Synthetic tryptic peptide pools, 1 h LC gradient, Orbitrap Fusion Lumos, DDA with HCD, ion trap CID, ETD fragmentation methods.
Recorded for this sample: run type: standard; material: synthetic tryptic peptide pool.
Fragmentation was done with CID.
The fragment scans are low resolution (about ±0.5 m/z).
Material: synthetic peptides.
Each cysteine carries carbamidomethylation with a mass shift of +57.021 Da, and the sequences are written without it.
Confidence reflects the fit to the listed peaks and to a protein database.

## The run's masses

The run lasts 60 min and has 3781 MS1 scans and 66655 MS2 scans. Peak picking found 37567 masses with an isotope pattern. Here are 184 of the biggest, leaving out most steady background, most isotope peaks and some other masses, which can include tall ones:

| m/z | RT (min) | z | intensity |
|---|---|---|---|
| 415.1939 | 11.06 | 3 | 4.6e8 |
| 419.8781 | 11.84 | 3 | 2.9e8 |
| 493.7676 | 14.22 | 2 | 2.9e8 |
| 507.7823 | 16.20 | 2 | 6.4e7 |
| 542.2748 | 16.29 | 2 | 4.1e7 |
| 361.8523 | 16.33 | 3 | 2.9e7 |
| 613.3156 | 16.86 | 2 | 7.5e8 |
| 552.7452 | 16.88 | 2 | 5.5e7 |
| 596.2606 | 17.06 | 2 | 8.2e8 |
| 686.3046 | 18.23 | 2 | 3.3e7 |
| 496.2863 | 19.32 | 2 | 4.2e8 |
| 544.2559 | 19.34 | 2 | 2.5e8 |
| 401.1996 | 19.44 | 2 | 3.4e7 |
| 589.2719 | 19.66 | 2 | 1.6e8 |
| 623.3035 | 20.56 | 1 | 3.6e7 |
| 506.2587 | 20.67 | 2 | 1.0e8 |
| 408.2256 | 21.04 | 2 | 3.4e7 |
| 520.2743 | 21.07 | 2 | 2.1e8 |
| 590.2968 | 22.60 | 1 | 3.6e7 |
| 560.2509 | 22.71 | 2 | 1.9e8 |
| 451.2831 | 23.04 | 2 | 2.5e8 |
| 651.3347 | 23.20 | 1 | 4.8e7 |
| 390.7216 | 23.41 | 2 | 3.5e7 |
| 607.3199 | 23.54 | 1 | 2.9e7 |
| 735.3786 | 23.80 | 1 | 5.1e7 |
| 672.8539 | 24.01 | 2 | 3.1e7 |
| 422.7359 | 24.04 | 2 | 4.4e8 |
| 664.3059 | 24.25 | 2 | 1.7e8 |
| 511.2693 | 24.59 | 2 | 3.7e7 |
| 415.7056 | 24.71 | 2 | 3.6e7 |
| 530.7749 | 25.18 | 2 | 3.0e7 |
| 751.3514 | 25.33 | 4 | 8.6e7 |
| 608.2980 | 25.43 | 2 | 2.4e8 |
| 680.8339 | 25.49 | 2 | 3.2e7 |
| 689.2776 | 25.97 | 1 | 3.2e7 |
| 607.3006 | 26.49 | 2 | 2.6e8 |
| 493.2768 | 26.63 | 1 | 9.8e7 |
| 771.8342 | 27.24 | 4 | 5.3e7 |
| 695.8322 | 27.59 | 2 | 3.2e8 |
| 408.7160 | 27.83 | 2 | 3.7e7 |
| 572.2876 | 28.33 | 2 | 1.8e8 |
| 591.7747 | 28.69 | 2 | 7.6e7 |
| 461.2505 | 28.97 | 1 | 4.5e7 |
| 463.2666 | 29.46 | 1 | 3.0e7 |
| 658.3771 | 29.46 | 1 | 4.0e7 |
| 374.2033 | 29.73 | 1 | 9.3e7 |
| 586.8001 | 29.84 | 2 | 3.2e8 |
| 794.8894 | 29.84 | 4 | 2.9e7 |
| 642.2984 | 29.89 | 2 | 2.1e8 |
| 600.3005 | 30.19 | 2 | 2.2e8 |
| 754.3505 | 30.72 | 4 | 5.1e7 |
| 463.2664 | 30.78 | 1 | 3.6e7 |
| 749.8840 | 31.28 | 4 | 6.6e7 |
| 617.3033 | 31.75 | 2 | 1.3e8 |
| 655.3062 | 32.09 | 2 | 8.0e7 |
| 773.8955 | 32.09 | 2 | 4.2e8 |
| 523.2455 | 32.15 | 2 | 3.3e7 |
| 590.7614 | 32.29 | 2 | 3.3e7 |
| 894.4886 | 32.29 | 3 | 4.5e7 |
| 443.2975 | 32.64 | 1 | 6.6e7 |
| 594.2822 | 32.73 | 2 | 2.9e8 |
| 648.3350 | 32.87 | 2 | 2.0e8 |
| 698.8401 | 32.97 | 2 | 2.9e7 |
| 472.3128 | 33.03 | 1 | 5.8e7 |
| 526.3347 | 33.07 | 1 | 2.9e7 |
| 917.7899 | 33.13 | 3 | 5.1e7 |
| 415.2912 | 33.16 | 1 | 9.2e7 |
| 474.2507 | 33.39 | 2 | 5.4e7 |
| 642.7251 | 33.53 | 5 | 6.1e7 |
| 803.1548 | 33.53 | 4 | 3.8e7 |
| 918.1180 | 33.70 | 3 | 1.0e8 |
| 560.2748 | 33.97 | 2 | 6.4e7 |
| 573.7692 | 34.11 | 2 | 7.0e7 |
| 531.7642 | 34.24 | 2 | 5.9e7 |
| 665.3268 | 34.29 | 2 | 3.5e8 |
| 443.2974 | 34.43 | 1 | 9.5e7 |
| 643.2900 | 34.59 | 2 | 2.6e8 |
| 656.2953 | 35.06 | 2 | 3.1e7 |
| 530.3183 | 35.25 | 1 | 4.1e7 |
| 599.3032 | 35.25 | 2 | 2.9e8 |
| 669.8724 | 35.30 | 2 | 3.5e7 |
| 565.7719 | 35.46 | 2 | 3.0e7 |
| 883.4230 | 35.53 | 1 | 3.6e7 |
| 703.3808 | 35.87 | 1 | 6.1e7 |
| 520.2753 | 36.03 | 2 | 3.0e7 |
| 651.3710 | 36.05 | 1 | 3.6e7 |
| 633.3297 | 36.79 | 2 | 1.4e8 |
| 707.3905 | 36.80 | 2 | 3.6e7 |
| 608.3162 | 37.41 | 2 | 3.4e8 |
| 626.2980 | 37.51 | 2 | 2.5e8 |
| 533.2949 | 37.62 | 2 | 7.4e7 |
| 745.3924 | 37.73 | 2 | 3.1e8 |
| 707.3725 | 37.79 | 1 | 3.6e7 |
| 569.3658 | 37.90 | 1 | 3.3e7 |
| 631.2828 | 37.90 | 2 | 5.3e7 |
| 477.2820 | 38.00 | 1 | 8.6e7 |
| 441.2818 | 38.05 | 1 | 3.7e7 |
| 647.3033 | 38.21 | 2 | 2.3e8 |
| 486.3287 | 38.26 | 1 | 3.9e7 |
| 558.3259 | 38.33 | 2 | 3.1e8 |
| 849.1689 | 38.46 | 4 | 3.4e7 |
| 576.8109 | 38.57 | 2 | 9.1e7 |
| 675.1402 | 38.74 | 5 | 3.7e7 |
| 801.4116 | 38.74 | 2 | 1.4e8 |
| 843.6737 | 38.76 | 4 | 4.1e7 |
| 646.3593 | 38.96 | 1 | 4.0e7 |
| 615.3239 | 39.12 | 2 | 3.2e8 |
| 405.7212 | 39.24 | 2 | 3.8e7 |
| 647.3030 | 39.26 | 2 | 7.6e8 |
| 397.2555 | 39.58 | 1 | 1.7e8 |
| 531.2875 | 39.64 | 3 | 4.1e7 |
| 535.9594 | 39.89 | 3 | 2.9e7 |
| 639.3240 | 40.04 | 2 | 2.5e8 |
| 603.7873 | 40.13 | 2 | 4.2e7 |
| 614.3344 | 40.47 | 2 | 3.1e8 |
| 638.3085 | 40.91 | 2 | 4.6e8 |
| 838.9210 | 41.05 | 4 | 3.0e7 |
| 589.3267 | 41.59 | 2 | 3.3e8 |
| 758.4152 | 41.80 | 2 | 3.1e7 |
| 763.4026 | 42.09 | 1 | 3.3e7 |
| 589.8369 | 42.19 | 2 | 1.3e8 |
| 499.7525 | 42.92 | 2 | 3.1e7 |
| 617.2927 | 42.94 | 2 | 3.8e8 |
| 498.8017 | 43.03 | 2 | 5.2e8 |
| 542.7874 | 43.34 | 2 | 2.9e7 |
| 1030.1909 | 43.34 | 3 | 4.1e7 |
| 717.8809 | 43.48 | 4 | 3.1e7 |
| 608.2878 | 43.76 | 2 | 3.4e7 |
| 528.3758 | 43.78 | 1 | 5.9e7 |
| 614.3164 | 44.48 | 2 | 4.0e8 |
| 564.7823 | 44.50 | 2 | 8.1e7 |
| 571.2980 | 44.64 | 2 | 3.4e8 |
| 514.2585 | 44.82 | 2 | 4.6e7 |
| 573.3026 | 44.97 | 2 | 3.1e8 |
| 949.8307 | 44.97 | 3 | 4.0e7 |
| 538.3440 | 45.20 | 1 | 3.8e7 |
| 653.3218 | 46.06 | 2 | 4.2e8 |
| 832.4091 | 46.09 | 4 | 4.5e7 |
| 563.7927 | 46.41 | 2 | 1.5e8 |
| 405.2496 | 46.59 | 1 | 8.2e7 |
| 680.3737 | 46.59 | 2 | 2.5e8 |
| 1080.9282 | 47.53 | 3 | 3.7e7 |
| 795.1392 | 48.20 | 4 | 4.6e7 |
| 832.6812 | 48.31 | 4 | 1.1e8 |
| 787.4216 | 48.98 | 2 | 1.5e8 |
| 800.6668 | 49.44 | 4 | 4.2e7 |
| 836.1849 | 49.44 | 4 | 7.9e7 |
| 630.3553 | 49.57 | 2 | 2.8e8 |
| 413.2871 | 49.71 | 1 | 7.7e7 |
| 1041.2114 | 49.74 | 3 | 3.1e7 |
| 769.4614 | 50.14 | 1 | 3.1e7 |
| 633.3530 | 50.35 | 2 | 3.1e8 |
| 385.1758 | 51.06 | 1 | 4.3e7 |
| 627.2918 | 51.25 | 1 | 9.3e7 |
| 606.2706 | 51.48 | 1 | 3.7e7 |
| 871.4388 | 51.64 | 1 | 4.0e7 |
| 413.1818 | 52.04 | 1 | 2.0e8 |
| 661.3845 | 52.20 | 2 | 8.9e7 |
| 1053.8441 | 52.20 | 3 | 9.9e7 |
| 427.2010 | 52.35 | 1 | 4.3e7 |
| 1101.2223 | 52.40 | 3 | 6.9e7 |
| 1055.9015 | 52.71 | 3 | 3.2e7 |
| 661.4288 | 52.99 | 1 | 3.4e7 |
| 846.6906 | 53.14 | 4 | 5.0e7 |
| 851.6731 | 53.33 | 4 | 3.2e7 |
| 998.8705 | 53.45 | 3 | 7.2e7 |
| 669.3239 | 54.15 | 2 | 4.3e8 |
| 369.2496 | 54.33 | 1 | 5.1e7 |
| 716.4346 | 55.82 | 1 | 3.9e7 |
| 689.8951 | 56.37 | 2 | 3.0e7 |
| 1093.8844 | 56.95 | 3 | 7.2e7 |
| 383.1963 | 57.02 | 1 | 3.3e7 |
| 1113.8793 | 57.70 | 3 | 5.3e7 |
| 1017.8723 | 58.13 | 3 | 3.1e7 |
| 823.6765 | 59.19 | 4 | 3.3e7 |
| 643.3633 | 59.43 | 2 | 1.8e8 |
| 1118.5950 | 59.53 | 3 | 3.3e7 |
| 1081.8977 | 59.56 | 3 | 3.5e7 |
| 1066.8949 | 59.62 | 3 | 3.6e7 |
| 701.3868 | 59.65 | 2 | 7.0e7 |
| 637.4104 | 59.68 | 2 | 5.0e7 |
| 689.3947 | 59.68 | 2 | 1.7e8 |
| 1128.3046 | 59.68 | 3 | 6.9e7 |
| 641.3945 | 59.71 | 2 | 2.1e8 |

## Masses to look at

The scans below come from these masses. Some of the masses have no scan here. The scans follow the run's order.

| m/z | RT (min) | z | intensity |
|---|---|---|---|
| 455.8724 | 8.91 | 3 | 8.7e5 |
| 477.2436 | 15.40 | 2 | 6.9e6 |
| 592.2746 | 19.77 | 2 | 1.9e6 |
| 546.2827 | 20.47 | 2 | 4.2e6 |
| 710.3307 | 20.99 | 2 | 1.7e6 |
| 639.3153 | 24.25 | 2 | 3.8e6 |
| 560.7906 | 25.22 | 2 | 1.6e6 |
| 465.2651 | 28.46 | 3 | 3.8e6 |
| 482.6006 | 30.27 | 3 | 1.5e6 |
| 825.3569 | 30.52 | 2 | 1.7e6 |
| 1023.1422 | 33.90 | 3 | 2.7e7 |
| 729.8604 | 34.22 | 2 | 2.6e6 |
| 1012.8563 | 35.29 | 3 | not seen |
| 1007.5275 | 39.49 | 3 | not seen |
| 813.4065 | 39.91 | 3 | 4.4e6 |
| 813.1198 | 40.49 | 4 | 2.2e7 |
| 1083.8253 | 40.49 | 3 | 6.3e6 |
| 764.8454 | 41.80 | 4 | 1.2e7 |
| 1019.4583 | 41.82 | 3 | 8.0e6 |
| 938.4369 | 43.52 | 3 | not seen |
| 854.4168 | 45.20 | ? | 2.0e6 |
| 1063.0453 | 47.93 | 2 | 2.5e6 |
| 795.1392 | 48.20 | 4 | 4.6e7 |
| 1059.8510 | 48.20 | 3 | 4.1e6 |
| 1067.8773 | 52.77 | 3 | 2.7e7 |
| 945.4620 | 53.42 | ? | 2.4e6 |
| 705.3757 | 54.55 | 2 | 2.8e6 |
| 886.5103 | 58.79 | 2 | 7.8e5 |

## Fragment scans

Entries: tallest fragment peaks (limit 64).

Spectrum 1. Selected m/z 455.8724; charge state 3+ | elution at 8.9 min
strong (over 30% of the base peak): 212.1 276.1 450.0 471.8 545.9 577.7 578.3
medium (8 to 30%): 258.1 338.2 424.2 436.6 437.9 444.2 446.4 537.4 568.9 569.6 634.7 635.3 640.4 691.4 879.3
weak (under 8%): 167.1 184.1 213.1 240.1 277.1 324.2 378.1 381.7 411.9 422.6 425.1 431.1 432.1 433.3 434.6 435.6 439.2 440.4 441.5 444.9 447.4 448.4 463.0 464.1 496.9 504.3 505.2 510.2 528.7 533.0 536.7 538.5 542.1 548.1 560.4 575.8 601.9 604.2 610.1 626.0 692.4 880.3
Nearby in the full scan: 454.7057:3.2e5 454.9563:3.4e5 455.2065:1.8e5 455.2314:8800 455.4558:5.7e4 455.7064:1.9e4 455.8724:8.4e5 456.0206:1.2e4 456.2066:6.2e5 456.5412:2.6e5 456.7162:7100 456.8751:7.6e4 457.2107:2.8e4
Fragment ions:
ion	m/z
y_2 +EK	276.1
y_4 +ND	505.2
y_5 +V	604.2
y_6 +S	691.4
y_8^2+ +NH	471.8
y_10^2+ +PD	577.7
y_11^2+ +N	634.7
b_2 +PN	212.1
b_4 +PD	424.2
b_6^2+ +NH	338.2
b_7^2+ +S	381.7
b_10^2+ +VND	545.9
y_2-H2O	258.1
y_10-H2O^2+	568.9
a_2	184.1
prec-H2O^3+	450.0
b_4 isotope	425.1
y_6 isotope	692.4
Match: PNPDNHSVNDEK
Estimated probability: 99%

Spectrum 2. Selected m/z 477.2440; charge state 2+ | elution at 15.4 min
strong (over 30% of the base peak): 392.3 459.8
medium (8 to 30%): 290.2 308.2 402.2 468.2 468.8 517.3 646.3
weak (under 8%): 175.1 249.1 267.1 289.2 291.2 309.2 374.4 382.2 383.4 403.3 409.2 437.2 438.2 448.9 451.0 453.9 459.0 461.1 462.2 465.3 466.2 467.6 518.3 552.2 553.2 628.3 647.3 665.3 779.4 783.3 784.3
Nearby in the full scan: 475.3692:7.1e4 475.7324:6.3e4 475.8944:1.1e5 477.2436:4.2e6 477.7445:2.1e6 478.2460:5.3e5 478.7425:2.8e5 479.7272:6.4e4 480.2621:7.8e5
Fragment ions:
ion	m/z
y_3 +LNR	402.2
y_4 +D	517.3
y_5 +E	646.3
y_6 +H	783.3
y_6^2+	392.3
y_7^2+ +L	448.9
b_3 +GLH	308.2
b_4 +E	437.2
b_5 +D	552.2
b_3-H2O	290.2
prec-H2O^2+	468.2
y_3 isotope	403.3
b_4 isotope	438.2
y_4 isotope	518.3
b_5 isotope	553.2
y_6 isotope	784.3
Match: GLHEDLNR
Estimated probability: 99%

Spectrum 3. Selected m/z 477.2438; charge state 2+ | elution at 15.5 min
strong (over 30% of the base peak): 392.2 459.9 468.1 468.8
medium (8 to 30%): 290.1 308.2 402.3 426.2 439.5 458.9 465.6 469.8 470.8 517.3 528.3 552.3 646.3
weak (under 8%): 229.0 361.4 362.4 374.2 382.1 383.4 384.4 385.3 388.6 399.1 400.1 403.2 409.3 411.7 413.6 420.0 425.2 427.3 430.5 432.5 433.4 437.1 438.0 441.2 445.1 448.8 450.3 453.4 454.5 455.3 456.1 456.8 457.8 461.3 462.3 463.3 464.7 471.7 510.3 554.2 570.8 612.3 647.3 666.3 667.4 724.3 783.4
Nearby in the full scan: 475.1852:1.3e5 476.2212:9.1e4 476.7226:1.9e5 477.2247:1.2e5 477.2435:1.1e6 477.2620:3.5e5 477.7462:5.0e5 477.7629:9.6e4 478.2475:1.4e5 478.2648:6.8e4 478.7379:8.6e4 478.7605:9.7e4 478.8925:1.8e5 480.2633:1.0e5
The same precursor as scan 2 and at about the same time. Recurring here: scan 2's b_3, b_5, y_3, y_4, y_5, y_6 and y_6^2+.
Fragment ions:
ion	m/z
y_3 +LNR	402.3
y_4 +D	517.3
y_5 +E	646.3
y_6 +H	783.4
y_6^2+	392.2
b_3 +GLH	308.2
b_5 +ED	552.3
b_3-H2O	290.1
prec-H2O^2+	468.1
Match: GLHEDLNR
Estimated probability: 99%

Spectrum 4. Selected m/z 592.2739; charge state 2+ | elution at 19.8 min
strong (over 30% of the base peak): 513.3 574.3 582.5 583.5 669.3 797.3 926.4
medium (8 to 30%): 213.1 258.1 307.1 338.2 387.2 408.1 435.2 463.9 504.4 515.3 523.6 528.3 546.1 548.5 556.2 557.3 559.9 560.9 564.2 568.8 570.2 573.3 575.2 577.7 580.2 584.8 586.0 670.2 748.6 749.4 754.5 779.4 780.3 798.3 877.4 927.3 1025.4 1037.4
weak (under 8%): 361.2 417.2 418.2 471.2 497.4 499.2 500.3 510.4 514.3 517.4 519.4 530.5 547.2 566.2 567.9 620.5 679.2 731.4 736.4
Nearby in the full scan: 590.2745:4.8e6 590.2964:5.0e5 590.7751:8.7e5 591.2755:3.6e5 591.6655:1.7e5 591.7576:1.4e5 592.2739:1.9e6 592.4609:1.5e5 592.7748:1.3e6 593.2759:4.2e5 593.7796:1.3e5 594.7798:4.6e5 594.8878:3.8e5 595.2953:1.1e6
Fragment ions:
ion	m/z
y_2 +CK	307.1
y_3 +Q	435.2
y_5 +SF	669.3
y_6 +Q	797.3
y_7 +E	926.4
y_7^2+	463.9
y_8 +V	1025.4
y_8^2+	513.3
b_3 +SAV	258.1
b_4 +E	387.2
b_5 +Q	515.3
b_7 +SF	749.4
b_8 +Q	877.4
b_9 +C	1037.4
y_3-H2O	417.2
y_4-H2O	564.2
b_5-H2O	497.4
b_7-H2O	731.4
a_6	574.3
prec-H2O^2+	583.5
y_5 isotope	670.2
y_6 isotope	798.3
y_7 isotope	927.3
Match: SAVEQSFQCK
Estimated probability: 99%

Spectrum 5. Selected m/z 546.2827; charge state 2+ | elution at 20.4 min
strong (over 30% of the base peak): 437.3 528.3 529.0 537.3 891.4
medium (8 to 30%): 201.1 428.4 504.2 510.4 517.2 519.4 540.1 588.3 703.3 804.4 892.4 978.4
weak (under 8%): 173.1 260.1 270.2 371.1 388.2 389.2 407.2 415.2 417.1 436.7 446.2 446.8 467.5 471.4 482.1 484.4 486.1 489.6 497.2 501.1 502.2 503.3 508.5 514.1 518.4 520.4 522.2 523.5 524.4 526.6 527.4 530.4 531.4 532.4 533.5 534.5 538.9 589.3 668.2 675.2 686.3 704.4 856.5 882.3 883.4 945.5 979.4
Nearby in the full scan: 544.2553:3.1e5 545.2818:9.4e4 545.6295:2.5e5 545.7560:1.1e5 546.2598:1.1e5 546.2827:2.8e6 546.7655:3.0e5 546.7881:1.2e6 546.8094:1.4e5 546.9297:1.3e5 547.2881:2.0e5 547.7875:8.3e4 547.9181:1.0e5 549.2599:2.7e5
Fragment ions:
ion	m/z
y_3 +QLK	388.2
y_4 +E	517.2
y_5 +A	588.3
y_6 +D	703.3
y_7 +T	804.4
y_8 +S	891.4
y_8^2+	446.2
y_9 +S	978.4
b_2 +LS	201.1
b_5 +STD	504.2
b_9	945.5
y_8-H2O^2+	437.3
b_3-H2O	270.2
b_5-H2O	486.1
a_2	173.1
prec-H2O^2+	537.3
y_5 isotope	589.3
y_8 isotope	892.4
y_9 isotope	979.4
Match: LSSTDAEQLK
Estimated probability: 99%

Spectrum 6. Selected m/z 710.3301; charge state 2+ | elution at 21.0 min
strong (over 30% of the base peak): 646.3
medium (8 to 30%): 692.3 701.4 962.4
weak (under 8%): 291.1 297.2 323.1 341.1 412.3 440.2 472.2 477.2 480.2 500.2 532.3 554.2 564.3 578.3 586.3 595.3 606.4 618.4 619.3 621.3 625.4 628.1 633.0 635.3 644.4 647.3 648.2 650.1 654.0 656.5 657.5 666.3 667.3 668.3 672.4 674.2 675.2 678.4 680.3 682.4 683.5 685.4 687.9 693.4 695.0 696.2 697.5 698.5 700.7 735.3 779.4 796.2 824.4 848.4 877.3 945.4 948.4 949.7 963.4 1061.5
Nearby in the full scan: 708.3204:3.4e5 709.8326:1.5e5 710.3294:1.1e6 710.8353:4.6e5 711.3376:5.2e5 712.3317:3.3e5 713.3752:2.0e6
Fragment ions:
ion	m/z
y_5	477.2
y_6 +E	606.4
y_7 +E	735.3
y_8 +L	848.4
y_9 +N	962.4
y_10 +V	1061.5
y_11^2+ +Q	595.3
b_3-H2O	341.1
b_4-H2O	440.2
b_6-H2O	667.3
prec-H2O^2+	701.4
y_9 isotope	963.4
Match: ETQVNLEEGESGK
Estimated probability: 99%

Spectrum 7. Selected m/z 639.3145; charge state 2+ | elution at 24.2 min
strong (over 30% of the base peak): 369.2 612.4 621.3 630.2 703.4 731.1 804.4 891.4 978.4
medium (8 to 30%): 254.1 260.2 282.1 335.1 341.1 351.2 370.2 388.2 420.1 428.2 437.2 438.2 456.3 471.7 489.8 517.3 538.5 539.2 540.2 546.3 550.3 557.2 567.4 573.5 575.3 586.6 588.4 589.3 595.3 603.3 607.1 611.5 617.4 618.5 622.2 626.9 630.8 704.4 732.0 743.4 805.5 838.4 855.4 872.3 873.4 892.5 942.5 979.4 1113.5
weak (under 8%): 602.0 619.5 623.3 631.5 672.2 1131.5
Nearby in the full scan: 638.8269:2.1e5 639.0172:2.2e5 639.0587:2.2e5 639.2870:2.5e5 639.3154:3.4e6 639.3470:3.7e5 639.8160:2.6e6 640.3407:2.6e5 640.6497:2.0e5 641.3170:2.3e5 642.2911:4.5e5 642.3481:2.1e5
Against scan 5, the neutral mass is about 186.06 Da heavier. The peaks in common include that scan's y_3, y_4, y_5, y_6, y_7, y_8 and y_9.
Fragment ions:
ion	m/z
y_2 +LK	260.2
y_3 +Q	388.2
y_4 +E	517.3
y_5 +A	588.4
y_6 +D	703.4
y_7 +T	804.4
y_8 +S	891.4
y_9 +S	978.4
y_9^2+	489.8
y_10^2+ +L	546.3
b_6	575.3
b_3-H2O	282.1
b_4-H2O	369.2
b_5-H2O	456.3
b_6-H2O	557.2
b_7-H2O	672.2
b_8-H2O	743.4
b_9-H2O	872.3
b_11-H2O	1113.5
prec-H2O^2+	630.2
b_4-H2O isotope	370.2
y_5 isotope	589.3
y_6 isotope	704.4
y_7 isotope	805.5
b_9-H2O isotope	873.4
y_8 isotope	892.5
y_9 isotope	979.4
Match: EGLSSTDAEQLK
Estimated probability: 99%

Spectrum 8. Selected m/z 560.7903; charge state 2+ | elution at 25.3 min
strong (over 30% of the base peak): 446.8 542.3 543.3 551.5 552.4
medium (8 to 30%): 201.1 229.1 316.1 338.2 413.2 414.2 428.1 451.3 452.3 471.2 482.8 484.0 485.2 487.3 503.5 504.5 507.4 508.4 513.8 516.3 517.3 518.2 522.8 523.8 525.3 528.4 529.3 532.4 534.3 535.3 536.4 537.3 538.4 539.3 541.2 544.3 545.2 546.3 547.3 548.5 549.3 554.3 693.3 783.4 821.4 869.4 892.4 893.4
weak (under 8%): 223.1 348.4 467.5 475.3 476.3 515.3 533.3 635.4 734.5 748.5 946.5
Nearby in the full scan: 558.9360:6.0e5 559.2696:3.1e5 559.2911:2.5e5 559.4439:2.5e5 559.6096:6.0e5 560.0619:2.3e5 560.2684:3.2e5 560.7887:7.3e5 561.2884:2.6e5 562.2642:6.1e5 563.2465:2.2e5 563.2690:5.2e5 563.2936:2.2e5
Fragment ions:
ion	m/z
y_2 +YR	338.2
y_3 +L	451.3
y_5 +QN	693.3
y_6 +Q	821.4
y_7 +A	892.4
y_7^2+	446.8
y_8^2+ +L	503.5
b_2 +DL	229.1
b_4 +AQ	428.1
b_7 +QNL	783.4
b_8 +Y	946.5
a_2	201.1
prec-H2O^2+	551.5
y_7 isotope	893.4
Match: DLAQQNLYR
Estimated probability: 95%

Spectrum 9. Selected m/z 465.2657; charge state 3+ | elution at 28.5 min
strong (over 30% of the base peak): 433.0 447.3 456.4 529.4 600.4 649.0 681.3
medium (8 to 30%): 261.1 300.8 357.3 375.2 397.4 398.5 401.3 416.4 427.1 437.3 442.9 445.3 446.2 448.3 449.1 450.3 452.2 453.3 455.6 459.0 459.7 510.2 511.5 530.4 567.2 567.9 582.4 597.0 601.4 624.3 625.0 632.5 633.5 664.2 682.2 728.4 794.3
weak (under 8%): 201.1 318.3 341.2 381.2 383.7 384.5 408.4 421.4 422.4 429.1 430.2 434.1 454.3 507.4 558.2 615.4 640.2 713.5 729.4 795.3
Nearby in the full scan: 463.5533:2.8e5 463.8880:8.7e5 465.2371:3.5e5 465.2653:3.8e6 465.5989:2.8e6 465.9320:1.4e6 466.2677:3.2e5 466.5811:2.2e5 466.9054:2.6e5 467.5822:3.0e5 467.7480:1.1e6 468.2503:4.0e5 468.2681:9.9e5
Fragment ions:
ion	m/z
y_3 +RIK	416.4
y_4 +I	529.4
y_5 +A	600.4
y_5^2+	300.8
y_6 +I	713.5
y_6^2+	357.3
y_8^2+ +GN	442.9
y_9^2+ +E	507.4
y_12^2+ +PGE	649.0
b_4	381.2
b_5 +E	510.2
b_6 +G	567.2
b_7 +N	681.3
b_7^2+	341.2
b_8 +I	794.3
b_11^2+ +AIR	567.9
b_12^2+ +I	624.3
y_5-H2O	582.4
b_12-H2O^2+	615.4
y_12^3+ or b_9^2+	433.0
y_4 isotope	530.4
y_5 isotope	601.4
b_7 isotope	682.2
b_8 isotope	795.3
Match: PPGEEGNIAIRIK
Estimated probability: 99%

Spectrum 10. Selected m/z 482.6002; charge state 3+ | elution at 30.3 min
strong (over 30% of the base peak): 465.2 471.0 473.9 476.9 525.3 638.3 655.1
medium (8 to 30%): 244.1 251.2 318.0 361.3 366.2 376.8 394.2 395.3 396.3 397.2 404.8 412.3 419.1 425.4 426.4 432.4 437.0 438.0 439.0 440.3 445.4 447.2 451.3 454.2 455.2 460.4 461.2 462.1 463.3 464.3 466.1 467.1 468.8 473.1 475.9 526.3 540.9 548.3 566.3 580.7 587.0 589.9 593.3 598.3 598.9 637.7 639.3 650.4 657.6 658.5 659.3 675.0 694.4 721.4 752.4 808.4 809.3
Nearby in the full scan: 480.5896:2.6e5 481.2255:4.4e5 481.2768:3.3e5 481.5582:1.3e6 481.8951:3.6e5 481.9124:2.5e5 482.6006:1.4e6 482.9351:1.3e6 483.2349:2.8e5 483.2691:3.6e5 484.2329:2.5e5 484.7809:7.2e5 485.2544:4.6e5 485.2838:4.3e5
Fragment ions:
ion	m/z
y_3 +QHK	412.3
y_4 +L	525.3
y_5 +L	638.3
y_6 +N	752.4
y_6^2+	376.8
y_9^2+ +LSQ	540.9
y_10^2+ +D	598.3
y_11^2+ +L	655.1
b_2 +HL	251.2
b_3 +D	366.2
b_5 +LS	566.3
b_6 +Q	694.4
b_7 +N	808.4
b_7^2+	404.8
b_11^2+	650.4
y_3-H2O	394.2
b_5-H2O	548.3
b_8^2+ or b_4-H2O	461.2
prec-H2O^3+	476.9
y_4 isotope	526.3
y_5 isotope	639.3
b_7 isotope	809.3
Match: HLDLSQNLLQHK
Estimated probability: 99%

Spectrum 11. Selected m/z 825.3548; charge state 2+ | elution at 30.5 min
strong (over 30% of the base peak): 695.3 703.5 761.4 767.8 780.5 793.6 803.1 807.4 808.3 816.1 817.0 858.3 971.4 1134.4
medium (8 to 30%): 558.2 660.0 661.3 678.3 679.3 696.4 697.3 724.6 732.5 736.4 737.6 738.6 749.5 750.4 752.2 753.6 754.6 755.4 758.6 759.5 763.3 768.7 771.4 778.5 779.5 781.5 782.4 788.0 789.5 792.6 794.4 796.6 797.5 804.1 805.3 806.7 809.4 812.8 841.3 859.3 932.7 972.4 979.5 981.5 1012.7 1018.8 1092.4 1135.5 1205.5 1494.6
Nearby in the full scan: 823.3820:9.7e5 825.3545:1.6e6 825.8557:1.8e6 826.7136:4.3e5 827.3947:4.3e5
Fragment ions:
ion	m/z
y_4	558.2
y_5 +H	695.3
y_6 +Y	858.3
y_7 +I	971.4
y_8 +Y	1134.4
y_9 +A	1205.5
y_10^2+ +L	660.0
y_11^2+ +S	703.5
y_12^2+ +E	767.8
b_6	679.3
b_9 +IYH	1092.4
b_12 +CQN	1494.6
y_6-NH3	841.3
prec-H2O^2+	816.1
y_5 isotope	696.4
y_6 isotope	859.3
y_7 isotope	972.4
y_8 isotope	1135.5
Match: DESLAYIYHCQNH
Estimated probability: 99%

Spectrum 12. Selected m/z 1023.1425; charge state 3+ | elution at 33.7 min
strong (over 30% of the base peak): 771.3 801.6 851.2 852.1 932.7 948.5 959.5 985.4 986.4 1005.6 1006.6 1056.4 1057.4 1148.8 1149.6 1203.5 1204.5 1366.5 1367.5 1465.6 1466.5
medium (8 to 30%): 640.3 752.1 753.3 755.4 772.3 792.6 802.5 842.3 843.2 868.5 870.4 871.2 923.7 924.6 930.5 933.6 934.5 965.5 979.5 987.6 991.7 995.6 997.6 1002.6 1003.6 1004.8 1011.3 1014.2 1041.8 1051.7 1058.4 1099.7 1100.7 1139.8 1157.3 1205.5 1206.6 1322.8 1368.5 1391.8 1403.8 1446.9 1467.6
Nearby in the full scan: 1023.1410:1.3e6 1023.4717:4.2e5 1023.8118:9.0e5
Fragment ions:
ion	m/z
y_5	640.3
y_6 +D	755.4
y_7 +D	870.4
y_8 +D	985.4
y_9 +A	1056.4
y_10 +F	1203.5
y_11 +Y	1366.5
y_12 +V	1465.6
y_19^2+	1051.7
y_21^2+ +PP	1148.8
y_26^2+	1391.8
b_9	771.3
b_10 +P	868.5
b_11 +P	965.5
b_17^2+	752.1
b_18^2+ +V	801.6
b_19^2+ +V	851.2
b_20^2+ +Y	932.7
b_22^2+ +FA	1041.8
b_29^2+	1446.9
b_9-H2O	753.3
b_11-NH3	948.5
b_9 isotope	772.3
y_7 isotope	871.2
y_8 isotope	986.4
y_9 isotope	1057.4
y_10 isotope	1204.5
y_11 isotope	1367.5
y_12 isotope	1466.5
Match: GGAVGGEKDPPPPGTQGVVYFADDDNTYSR as its M+1 isotope
Estimated probability: 80%
Other candidates: GGAVGGEKDPPPPGTQ(deam)GVVYFADDDNTYSR, 5%

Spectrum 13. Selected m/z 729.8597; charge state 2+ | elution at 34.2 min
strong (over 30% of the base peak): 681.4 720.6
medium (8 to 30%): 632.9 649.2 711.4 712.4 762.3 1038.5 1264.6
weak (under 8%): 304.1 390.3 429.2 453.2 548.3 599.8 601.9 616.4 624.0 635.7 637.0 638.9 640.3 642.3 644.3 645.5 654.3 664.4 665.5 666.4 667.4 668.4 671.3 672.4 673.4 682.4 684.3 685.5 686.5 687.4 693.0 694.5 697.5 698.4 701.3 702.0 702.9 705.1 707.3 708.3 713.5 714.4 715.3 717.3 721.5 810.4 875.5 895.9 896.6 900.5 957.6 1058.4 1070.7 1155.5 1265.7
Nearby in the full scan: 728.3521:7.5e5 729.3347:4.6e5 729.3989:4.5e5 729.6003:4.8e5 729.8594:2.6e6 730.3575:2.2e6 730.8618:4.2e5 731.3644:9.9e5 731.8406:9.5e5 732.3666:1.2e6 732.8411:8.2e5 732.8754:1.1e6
Fragment ions:
ion	m/z
y_2 +ER	304.1
y_5 +SEE	649.2
y_6 +L	762.3
y_7 +L	875.5
y_8 +Y	1038.5
y_10 +PE	1264.6
y_10^2+	632.9
y_11^2+ +P	681.4
b_6	697.5
b_7 +L	810.4
b_10 +SEE	1155.5
prec-H2O^2+	720.6
y_10 isotope	1265.7
Match: PPPEYLLSEEER
Estimated probability: 99%

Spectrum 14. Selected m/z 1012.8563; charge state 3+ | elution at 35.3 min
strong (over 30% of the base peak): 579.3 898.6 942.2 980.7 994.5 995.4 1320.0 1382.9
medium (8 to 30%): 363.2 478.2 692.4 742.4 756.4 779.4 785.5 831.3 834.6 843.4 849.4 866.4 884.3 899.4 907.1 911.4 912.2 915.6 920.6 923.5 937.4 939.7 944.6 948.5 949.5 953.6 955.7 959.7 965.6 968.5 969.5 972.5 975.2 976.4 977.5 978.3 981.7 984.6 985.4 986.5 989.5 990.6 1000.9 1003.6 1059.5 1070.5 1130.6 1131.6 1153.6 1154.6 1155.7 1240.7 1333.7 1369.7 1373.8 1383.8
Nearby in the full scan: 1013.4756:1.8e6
Fragment ions:
ion	m/z
y_6	742.4
y_8 +TE	972.5
y_9 +S	1059.5
y_10 +A	1130.6
y_14^2+	785.5
y_16^2+ +PE	898.6
y_17^2+ +S	942.2
y_25^3+	923.5
b_25^2+	1333.7
b_26^2+ +V	1382.9
b_9-NH3	953.6
b_19-H2O^2+	980.7
y_10 isotope	1131.6
Match: AVVPLNKM(ox)TAISPEPQTLASTEQNEVPR
Estimated probability: 90%

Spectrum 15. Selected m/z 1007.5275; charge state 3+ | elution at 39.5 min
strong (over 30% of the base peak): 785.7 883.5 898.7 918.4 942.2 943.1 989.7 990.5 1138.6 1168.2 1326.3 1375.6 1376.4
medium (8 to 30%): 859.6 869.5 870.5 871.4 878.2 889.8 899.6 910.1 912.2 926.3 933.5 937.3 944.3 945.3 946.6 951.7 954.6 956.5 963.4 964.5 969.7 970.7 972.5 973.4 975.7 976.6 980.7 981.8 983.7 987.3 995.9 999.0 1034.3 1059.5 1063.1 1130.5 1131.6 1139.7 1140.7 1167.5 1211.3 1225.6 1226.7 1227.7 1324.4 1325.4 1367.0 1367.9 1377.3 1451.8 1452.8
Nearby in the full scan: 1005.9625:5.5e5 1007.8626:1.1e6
Relative to scan 14, this peptide measures about 15.99 Da lighter. The peaks in common include that scan's y_8, y_9, y_10, y_14^2+, y_16^2+ and y_17^2+.
Fragment ions:
ion	m/z
y_8	972.5
y_9 +S	1059.5
y_10 +A	1130.5
y_14^2+	785.7
y_16^2+ +PE	898.7
y_17^2+ +S	942.2
y_25^2+	1376.4
b_9	954.6
b_11 +AI	1138.6
b_12 +S	1225.6
b_14 +PE	1451.8
b_19^2+	981.8
b_26^2+	1375.6
y_8 isotope	973.4
y_10 isotope	1131.6
b_11 isotope	1139.7
b_12 isotope	1226.7
b_14 isotope	1452.8
Match: AVVPLNKMTAISPEPQTLASTEQNEVPR
Estimated probability: 90%

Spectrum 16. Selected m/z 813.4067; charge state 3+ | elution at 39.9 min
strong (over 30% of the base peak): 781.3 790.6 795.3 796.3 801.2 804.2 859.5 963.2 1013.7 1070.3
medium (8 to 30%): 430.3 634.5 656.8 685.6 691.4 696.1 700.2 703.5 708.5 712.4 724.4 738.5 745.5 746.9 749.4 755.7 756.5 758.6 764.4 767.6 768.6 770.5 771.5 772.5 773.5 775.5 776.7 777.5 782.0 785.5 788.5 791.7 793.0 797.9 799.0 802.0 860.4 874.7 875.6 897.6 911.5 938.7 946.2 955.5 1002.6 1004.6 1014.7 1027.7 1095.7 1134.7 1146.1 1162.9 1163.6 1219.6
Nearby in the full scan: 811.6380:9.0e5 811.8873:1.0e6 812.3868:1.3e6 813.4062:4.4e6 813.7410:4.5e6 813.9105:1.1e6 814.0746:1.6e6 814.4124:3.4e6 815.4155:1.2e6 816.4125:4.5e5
Fragment ions:
ion	m/z
y_6	691.4
y_8 +PA	859.5
y_14^2+	708.5
y_17^2+ +QLH	897.6
y_18^2+ +M	963.2
y_19^2+ +T	1013.7
y_20^2+ +L	1070.3
y_21^2+ +E	1134.7
b_13^2+	703.5
b_14^2+ +S	746.9
b_15^2+ +S	790.6
b_17^2+ +PA	874.7
b_19^2+ +GA	938.7
b_20^2+ +K	1002.6
b_21^2+ +W	1095.7
b_22^2+ +T	1146.1
y_12 or b_11	1219.6
y_8 isotope	860.4
Match: LGELTMQLHPVADSSPAGAKWTE
Estimated probability: 99%

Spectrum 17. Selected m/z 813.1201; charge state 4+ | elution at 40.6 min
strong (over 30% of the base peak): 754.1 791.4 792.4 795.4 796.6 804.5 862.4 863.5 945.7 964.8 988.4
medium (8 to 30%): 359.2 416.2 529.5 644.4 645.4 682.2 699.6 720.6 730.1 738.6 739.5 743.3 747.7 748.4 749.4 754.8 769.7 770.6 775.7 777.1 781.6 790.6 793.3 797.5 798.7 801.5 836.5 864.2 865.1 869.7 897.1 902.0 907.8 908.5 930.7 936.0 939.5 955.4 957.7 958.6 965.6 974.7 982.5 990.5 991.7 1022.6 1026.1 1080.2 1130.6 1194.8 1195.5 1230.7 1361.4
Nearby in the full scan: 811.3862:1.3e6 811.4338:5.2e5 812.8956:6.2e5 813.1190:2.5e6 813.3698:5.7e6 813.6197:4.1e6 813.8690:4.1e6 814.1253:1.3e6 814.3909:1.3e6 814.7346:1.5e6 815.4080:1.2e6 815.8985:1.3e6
Fragment ions:
ion	m/z
y_3 +ALR	359.2
y_4 +G	416.2
y_6 +DI	644.4
y_7 +F	791.4
y_8 +A	862.4
y_9 +Q	990.5
b_6	743.3
b_8 +VI	955.4
b_15^2+	865.1
b_18^2+ +GEE	1022.6
b_20^2+ +DT	1130.6
b_20^3+	754.1
b_21^2+ +Q	1194.8
b_21^3+	796.6
b_25^3+	945.7
b_27^3+ +GA	988.4
b_14^2+ or y_23^3+	836.5
y_26^3+ or b_26^3+	964.8
y_6 isotope	645.4
y_7 isotope	792.4
Match: EDIRDNVIHYDDEGGGEEDTQAFDIGALR
Estimated probability: 99%

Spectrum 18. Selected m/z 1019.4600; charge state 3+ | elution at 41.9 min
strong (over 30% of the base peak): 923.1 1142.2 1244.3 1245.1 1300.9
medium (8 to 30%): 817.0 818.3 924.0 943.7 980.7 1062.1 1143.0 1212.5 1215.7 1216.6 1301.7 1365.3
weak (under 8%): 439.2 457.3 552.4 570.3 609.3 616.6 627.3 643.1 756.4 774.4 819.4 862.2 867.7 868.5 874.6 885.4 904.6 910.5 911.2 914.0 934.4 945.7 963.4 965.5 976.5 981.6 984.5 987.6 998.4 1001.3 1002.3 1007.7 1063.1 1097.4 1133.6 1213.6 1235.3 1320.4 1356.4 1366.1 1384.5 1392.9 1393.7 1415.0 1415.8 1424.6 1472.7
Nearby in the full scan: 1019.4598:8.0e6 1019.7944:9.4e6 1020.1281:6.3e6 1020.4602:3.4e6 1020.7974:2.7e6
Fragment ions:
ion	m/z
y_7	818.3
y_8 +F	965.5
y_14^2+	817.0
y_15^2+ +D	874.6
y_16^2+ +P	923.1
y_17^2+ +D	980.7
y_18^2+ +Y	1062.1
y_19^2+ +C	1142.2
y_20^2+ +F	1215.7
y_21^2+ +G	1244.3
y_22^2+ +L	1300.9
y_23^2+ +E	1365.3
y_24^3+ +V	943.7
b_4	457.3
b_5 +L	570.3
b_6 +G	627.3
b_7 +F	774.4
b_8 +C	934.4
b_9 +Y	1097.4
b_10 +D	1212.5
b_12 +PD	1424.6
b_4-H2O	439.2
b_5-H2O	552.4
b_6-H2O	609.3
b_7-H2O	756.4
y_7 isotope	819.4
Match: EVVELGFCYDPDGGTWHEFPSPHQPR
Estimated probability: 99%

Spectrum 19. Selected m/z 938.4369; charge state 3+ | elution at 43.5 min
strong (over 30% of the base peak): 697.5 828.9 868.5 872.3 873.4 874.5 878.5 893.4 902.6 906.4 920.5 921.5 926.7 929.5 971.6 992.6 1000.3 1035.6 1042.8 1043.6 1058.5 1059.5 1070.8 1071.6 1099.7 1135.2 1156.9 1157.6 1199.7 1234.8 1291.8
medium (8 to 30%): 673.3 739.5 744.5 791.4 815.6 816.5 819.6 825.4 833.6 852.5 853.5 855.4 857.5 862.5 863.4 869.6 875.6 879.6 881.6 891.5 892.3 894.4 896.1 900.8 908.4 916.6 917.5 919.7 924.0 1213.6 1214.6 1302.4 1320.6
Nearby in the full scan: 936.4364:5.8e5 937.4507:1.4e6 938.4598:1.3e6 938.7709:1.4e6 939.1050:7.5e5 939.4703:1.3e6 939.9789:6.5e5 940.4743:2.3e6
Fragment ions:
ion	m/z
y_6	673.3
y_7 +A	744.5
y_9 +GA	872.3
y_10 +W	1058.5
y_11 +V	1157.6
b_16^2+	828.9
b_17^2+ +V	878.5
b_18^2+ +W	971.6
b_19^2+ +G	1000.3
b_20^2+ +A	1035.6
b_21^2+ +A	1070.8
b_22^2+ +Q	1135.2
b_24^2+ +QA	1234.8
b_25^2+ +N	1291.8
y_9-NH3	855.4
y_9 isotope	873.4
Match: LGSESEVGWTHMEAAAVWGAAQQANGR
Estimated probability: 90%

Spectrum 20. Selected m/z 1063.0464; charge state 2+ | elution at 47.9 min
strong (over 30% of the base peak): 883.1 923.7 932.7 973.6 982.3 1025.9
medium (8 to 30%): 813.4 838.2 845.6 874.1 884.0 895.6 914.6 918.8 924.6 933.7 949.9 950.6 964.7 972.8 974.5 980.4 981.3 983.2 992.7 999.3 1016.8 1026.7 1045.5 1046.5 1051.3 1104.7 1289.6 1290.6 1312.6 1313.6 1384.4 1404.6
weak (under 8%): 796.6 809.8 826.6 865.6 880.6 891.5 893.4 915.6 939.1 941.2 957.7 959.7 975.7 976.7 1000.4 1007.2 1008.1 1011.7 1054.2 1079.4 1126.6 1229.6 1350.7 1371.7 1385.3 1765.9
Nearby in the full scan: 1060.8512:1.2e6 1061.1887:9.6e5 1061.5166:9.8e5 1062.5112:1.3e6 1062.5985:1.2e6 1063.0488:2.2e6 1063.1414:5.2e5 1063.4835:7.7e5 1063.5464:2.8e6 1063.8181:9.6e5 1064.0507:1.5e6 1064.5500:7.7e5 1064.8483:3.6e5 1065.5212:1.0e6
Fragment ions:
ion	m/z
y_8	813.4
y_11 +PSE	1126.6
y_13 +SH	1350.7
b_9	999.3
b_12 +PSE	1312.6
b_16^2+	883.1
b_17^2+ +V	932.7
b_19^2+ +VS	1025.9
y_10-H2O	1011.7
b_8-NH3	845.6
b_10-NH3	1079.4
b_18^2+ or b_9-NH3	982.3
prec-H2O^2+	1054.2
b_9 isotope	1000.4
b_12 isotope	1313.6
Match: SSNPYLLSHPSEPLELVVSG
Estimated probability: 99%

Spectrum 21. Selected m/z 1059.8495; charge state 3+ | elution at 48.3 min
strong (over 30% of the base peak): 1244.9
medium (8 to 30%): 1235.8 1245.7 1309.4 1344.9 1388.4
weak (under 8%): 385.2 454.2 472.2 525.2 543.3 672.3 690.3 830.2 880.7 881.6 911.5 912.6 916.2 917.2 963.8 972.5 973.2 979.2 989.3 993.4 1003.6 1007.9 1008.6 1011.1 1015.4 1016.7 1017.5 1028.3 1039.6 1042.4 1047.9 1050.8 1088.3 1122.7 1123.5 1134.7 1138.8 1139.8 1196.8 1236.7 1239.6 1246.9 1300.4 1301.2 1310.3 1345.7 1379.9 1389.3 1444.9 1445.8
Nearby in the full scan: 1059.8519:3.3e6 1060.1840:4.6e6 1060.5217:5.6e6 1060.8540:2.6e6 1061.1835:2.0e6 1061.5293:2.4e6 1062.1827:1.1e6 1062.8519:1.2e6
Fragment ions:
ion	m/z
y_15^2+	880.7
y_16^2+ +A	916.2
y_19^2+ +CAL	1088.3
y_20^2+ +T	1138.8
y_22^2+ +PD	1244.9
y_23^2+ +E	1309.4
y_24^2+ +A	1344.9
y_25^2+ +S	1388.4
y_26^2+ +L	1444.9
b_6	690.3
y_23-H2O^2+	1300.4
b_6-H2O	672.3
y_22-H2O^2+ or b_22^2+	1235.8
Match: ECLSAEPDTCALAPYLDLLNHSPHVQVK
Estimated probability: 90%

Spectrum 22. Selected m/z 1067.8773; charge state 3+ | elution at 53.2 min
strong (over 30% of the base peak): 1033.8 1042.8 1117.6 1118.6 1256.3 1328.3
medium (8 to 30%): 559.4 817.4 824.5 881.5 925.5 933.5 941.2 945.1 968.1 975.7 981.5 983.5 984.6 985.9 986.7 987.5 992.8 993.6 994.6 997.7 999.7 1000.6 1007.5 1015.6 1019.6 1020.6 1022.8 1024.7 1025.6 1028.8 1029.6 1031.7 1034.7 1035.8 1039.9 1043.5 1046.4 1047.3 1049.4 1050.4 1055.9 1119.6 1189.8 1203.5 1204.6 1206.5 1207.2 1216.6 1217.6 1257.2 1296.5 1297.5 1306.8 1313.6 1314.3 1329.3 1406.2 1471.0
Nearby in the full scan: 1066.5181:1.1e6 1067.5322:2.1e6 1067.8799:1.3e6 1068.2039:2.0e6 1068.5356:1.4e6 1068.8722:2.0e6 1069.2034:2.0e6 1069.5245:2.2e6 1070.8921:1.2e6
Fragment ions:
ion	m/z
y_7	824.5
y_9 +PV	1020.6
y_10 +P	1117.6
y_10^2+	559.4
y_11 +V	1216.6
y_19^2+	999.7
b_8	817.4
b_11 +WSL	1203.5
b_20^2+	1042.8
b_20-H2O^2+	1033.8
y_10 isotope	1118.6
y_11 isotope	1217.6
Match: MHATFSAAWSLPGLGQDTLVPPVYTVSQAR as its M+1 isotope
Estimated probability: 85%

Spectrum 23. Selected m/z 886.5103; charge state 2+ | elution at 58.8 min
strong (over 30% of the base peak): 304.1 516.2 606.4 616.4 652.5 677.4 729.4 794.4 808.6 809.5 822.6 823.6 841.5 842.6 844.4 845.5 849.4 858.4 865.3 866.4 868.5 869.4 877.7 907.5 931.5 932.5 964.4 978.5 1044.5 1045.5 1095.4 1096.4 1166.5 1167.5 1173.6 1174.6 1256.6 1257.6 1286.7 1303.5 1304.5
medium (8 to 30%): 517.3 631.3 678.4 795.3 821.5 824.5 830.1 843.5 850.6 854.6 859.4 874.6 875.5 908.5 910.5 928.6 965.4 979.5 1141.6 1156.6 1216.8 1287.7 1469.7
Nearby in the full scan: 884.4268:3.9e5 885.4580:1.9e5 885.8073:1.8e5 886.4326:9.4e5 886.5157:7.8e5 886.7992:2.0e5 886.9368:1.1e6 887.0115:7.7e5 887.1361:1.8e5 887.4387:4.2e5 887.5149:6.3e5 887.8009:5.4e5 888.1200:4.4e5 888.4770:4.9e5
Fragment ions:
ion	m/z
y_5	616.4
y_6 +L	729.4
y_7 +D	844.4
y_8 +S	931.5
y_9 +I	1044.5
y_10 +E	1173.6
y_11 +L	1286.7
b_8	841.5
b_9 +S	928.6
b_11 +DL	1156.6
b_9-H2O	910.5
prec-H2O^2+	877.7
y_7 isotope	845.5
y_8 isotope	932.5
y_9 isotope	1045.5
y_10 isotope	1174.6
y_11 isotope	1287.7
Match: ASLTLLEISDLNELLK
Estimated probability: 99%

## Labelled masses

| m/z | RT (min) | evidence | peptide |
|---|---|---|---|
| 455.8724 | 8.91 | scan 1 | PNPDNHSVNDEK |
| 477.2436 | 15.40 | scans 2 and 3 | GLHEDLNR |
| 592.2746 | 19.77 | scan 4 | SAVEQSFQCK |
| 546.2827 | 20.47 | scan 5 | LSSTDAEQLK |
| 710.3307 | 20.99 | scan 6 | ETQVNLEEGESGK |
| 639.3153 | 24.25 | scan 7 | EGLSSTDAEQLK |
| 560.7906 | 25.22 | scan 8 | DLAQQNLYR |
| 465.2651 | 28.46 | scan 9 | PPGEEGNIAIRIK |
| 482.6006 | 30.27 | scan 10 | HLDLSQNLLQHK |
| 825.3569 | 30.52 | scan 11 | DESLAYIYHCQNH |
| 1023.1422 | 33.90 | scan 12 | GGAVGGEKDPPPPGTQGVVYFADDDNTYSR as its M+1 isotope (uncertain) |
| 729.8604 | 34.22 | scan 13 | PPPEYLLSEEER |
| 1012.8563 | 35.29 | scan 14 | AVVPLNKM(ox)TAISPEPQTLASTEQNEVPR |
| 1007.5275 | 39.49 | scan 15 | AVVPLNKMTAISPEPQTLASTEQNEVPR |
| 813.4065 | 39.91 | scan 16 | LGELTMQLHPVADSSPAGAKWTE |
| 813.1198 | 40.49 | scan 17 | EDIRDNVIHYDDEGGGEEDTQAFDIGALR |
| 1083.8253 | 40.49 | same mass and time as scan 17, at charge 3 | EDIRDNVIHYDDEGGGEEDTQAFDIGALR |
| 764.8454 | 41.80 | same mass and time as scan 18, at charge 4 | EVVELGFCYDPDGGTWHEFPSPHQPR |
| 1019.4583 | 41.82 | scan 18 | EVVELGFCYDPDGGTWHEFPSPHQPR |
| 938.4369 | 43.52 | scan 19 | LGSESEVGWTHMEAAAVWGAAQQANGR |
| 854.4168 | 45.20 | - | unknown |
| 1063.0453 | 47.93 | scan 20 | SSNPYLLSHPSEPLELVVSG |
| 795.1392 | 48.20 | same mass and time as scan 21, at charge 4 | ECLSAEPDTCALAPYLDLLNHSPHVQVK |
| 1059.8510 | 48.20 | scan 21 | ECLSAEPDTCALAPYLDLLNHSPHVQVK |
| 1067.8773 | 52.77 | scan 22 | MHATFSAAWSLPGLGQDTLVPPVYTVSQAR as its M+1 isotope |
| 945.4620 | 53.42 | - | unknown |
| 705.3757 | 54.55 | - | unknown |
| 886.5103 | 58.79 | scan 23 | ASLTLLEISDLNELLK |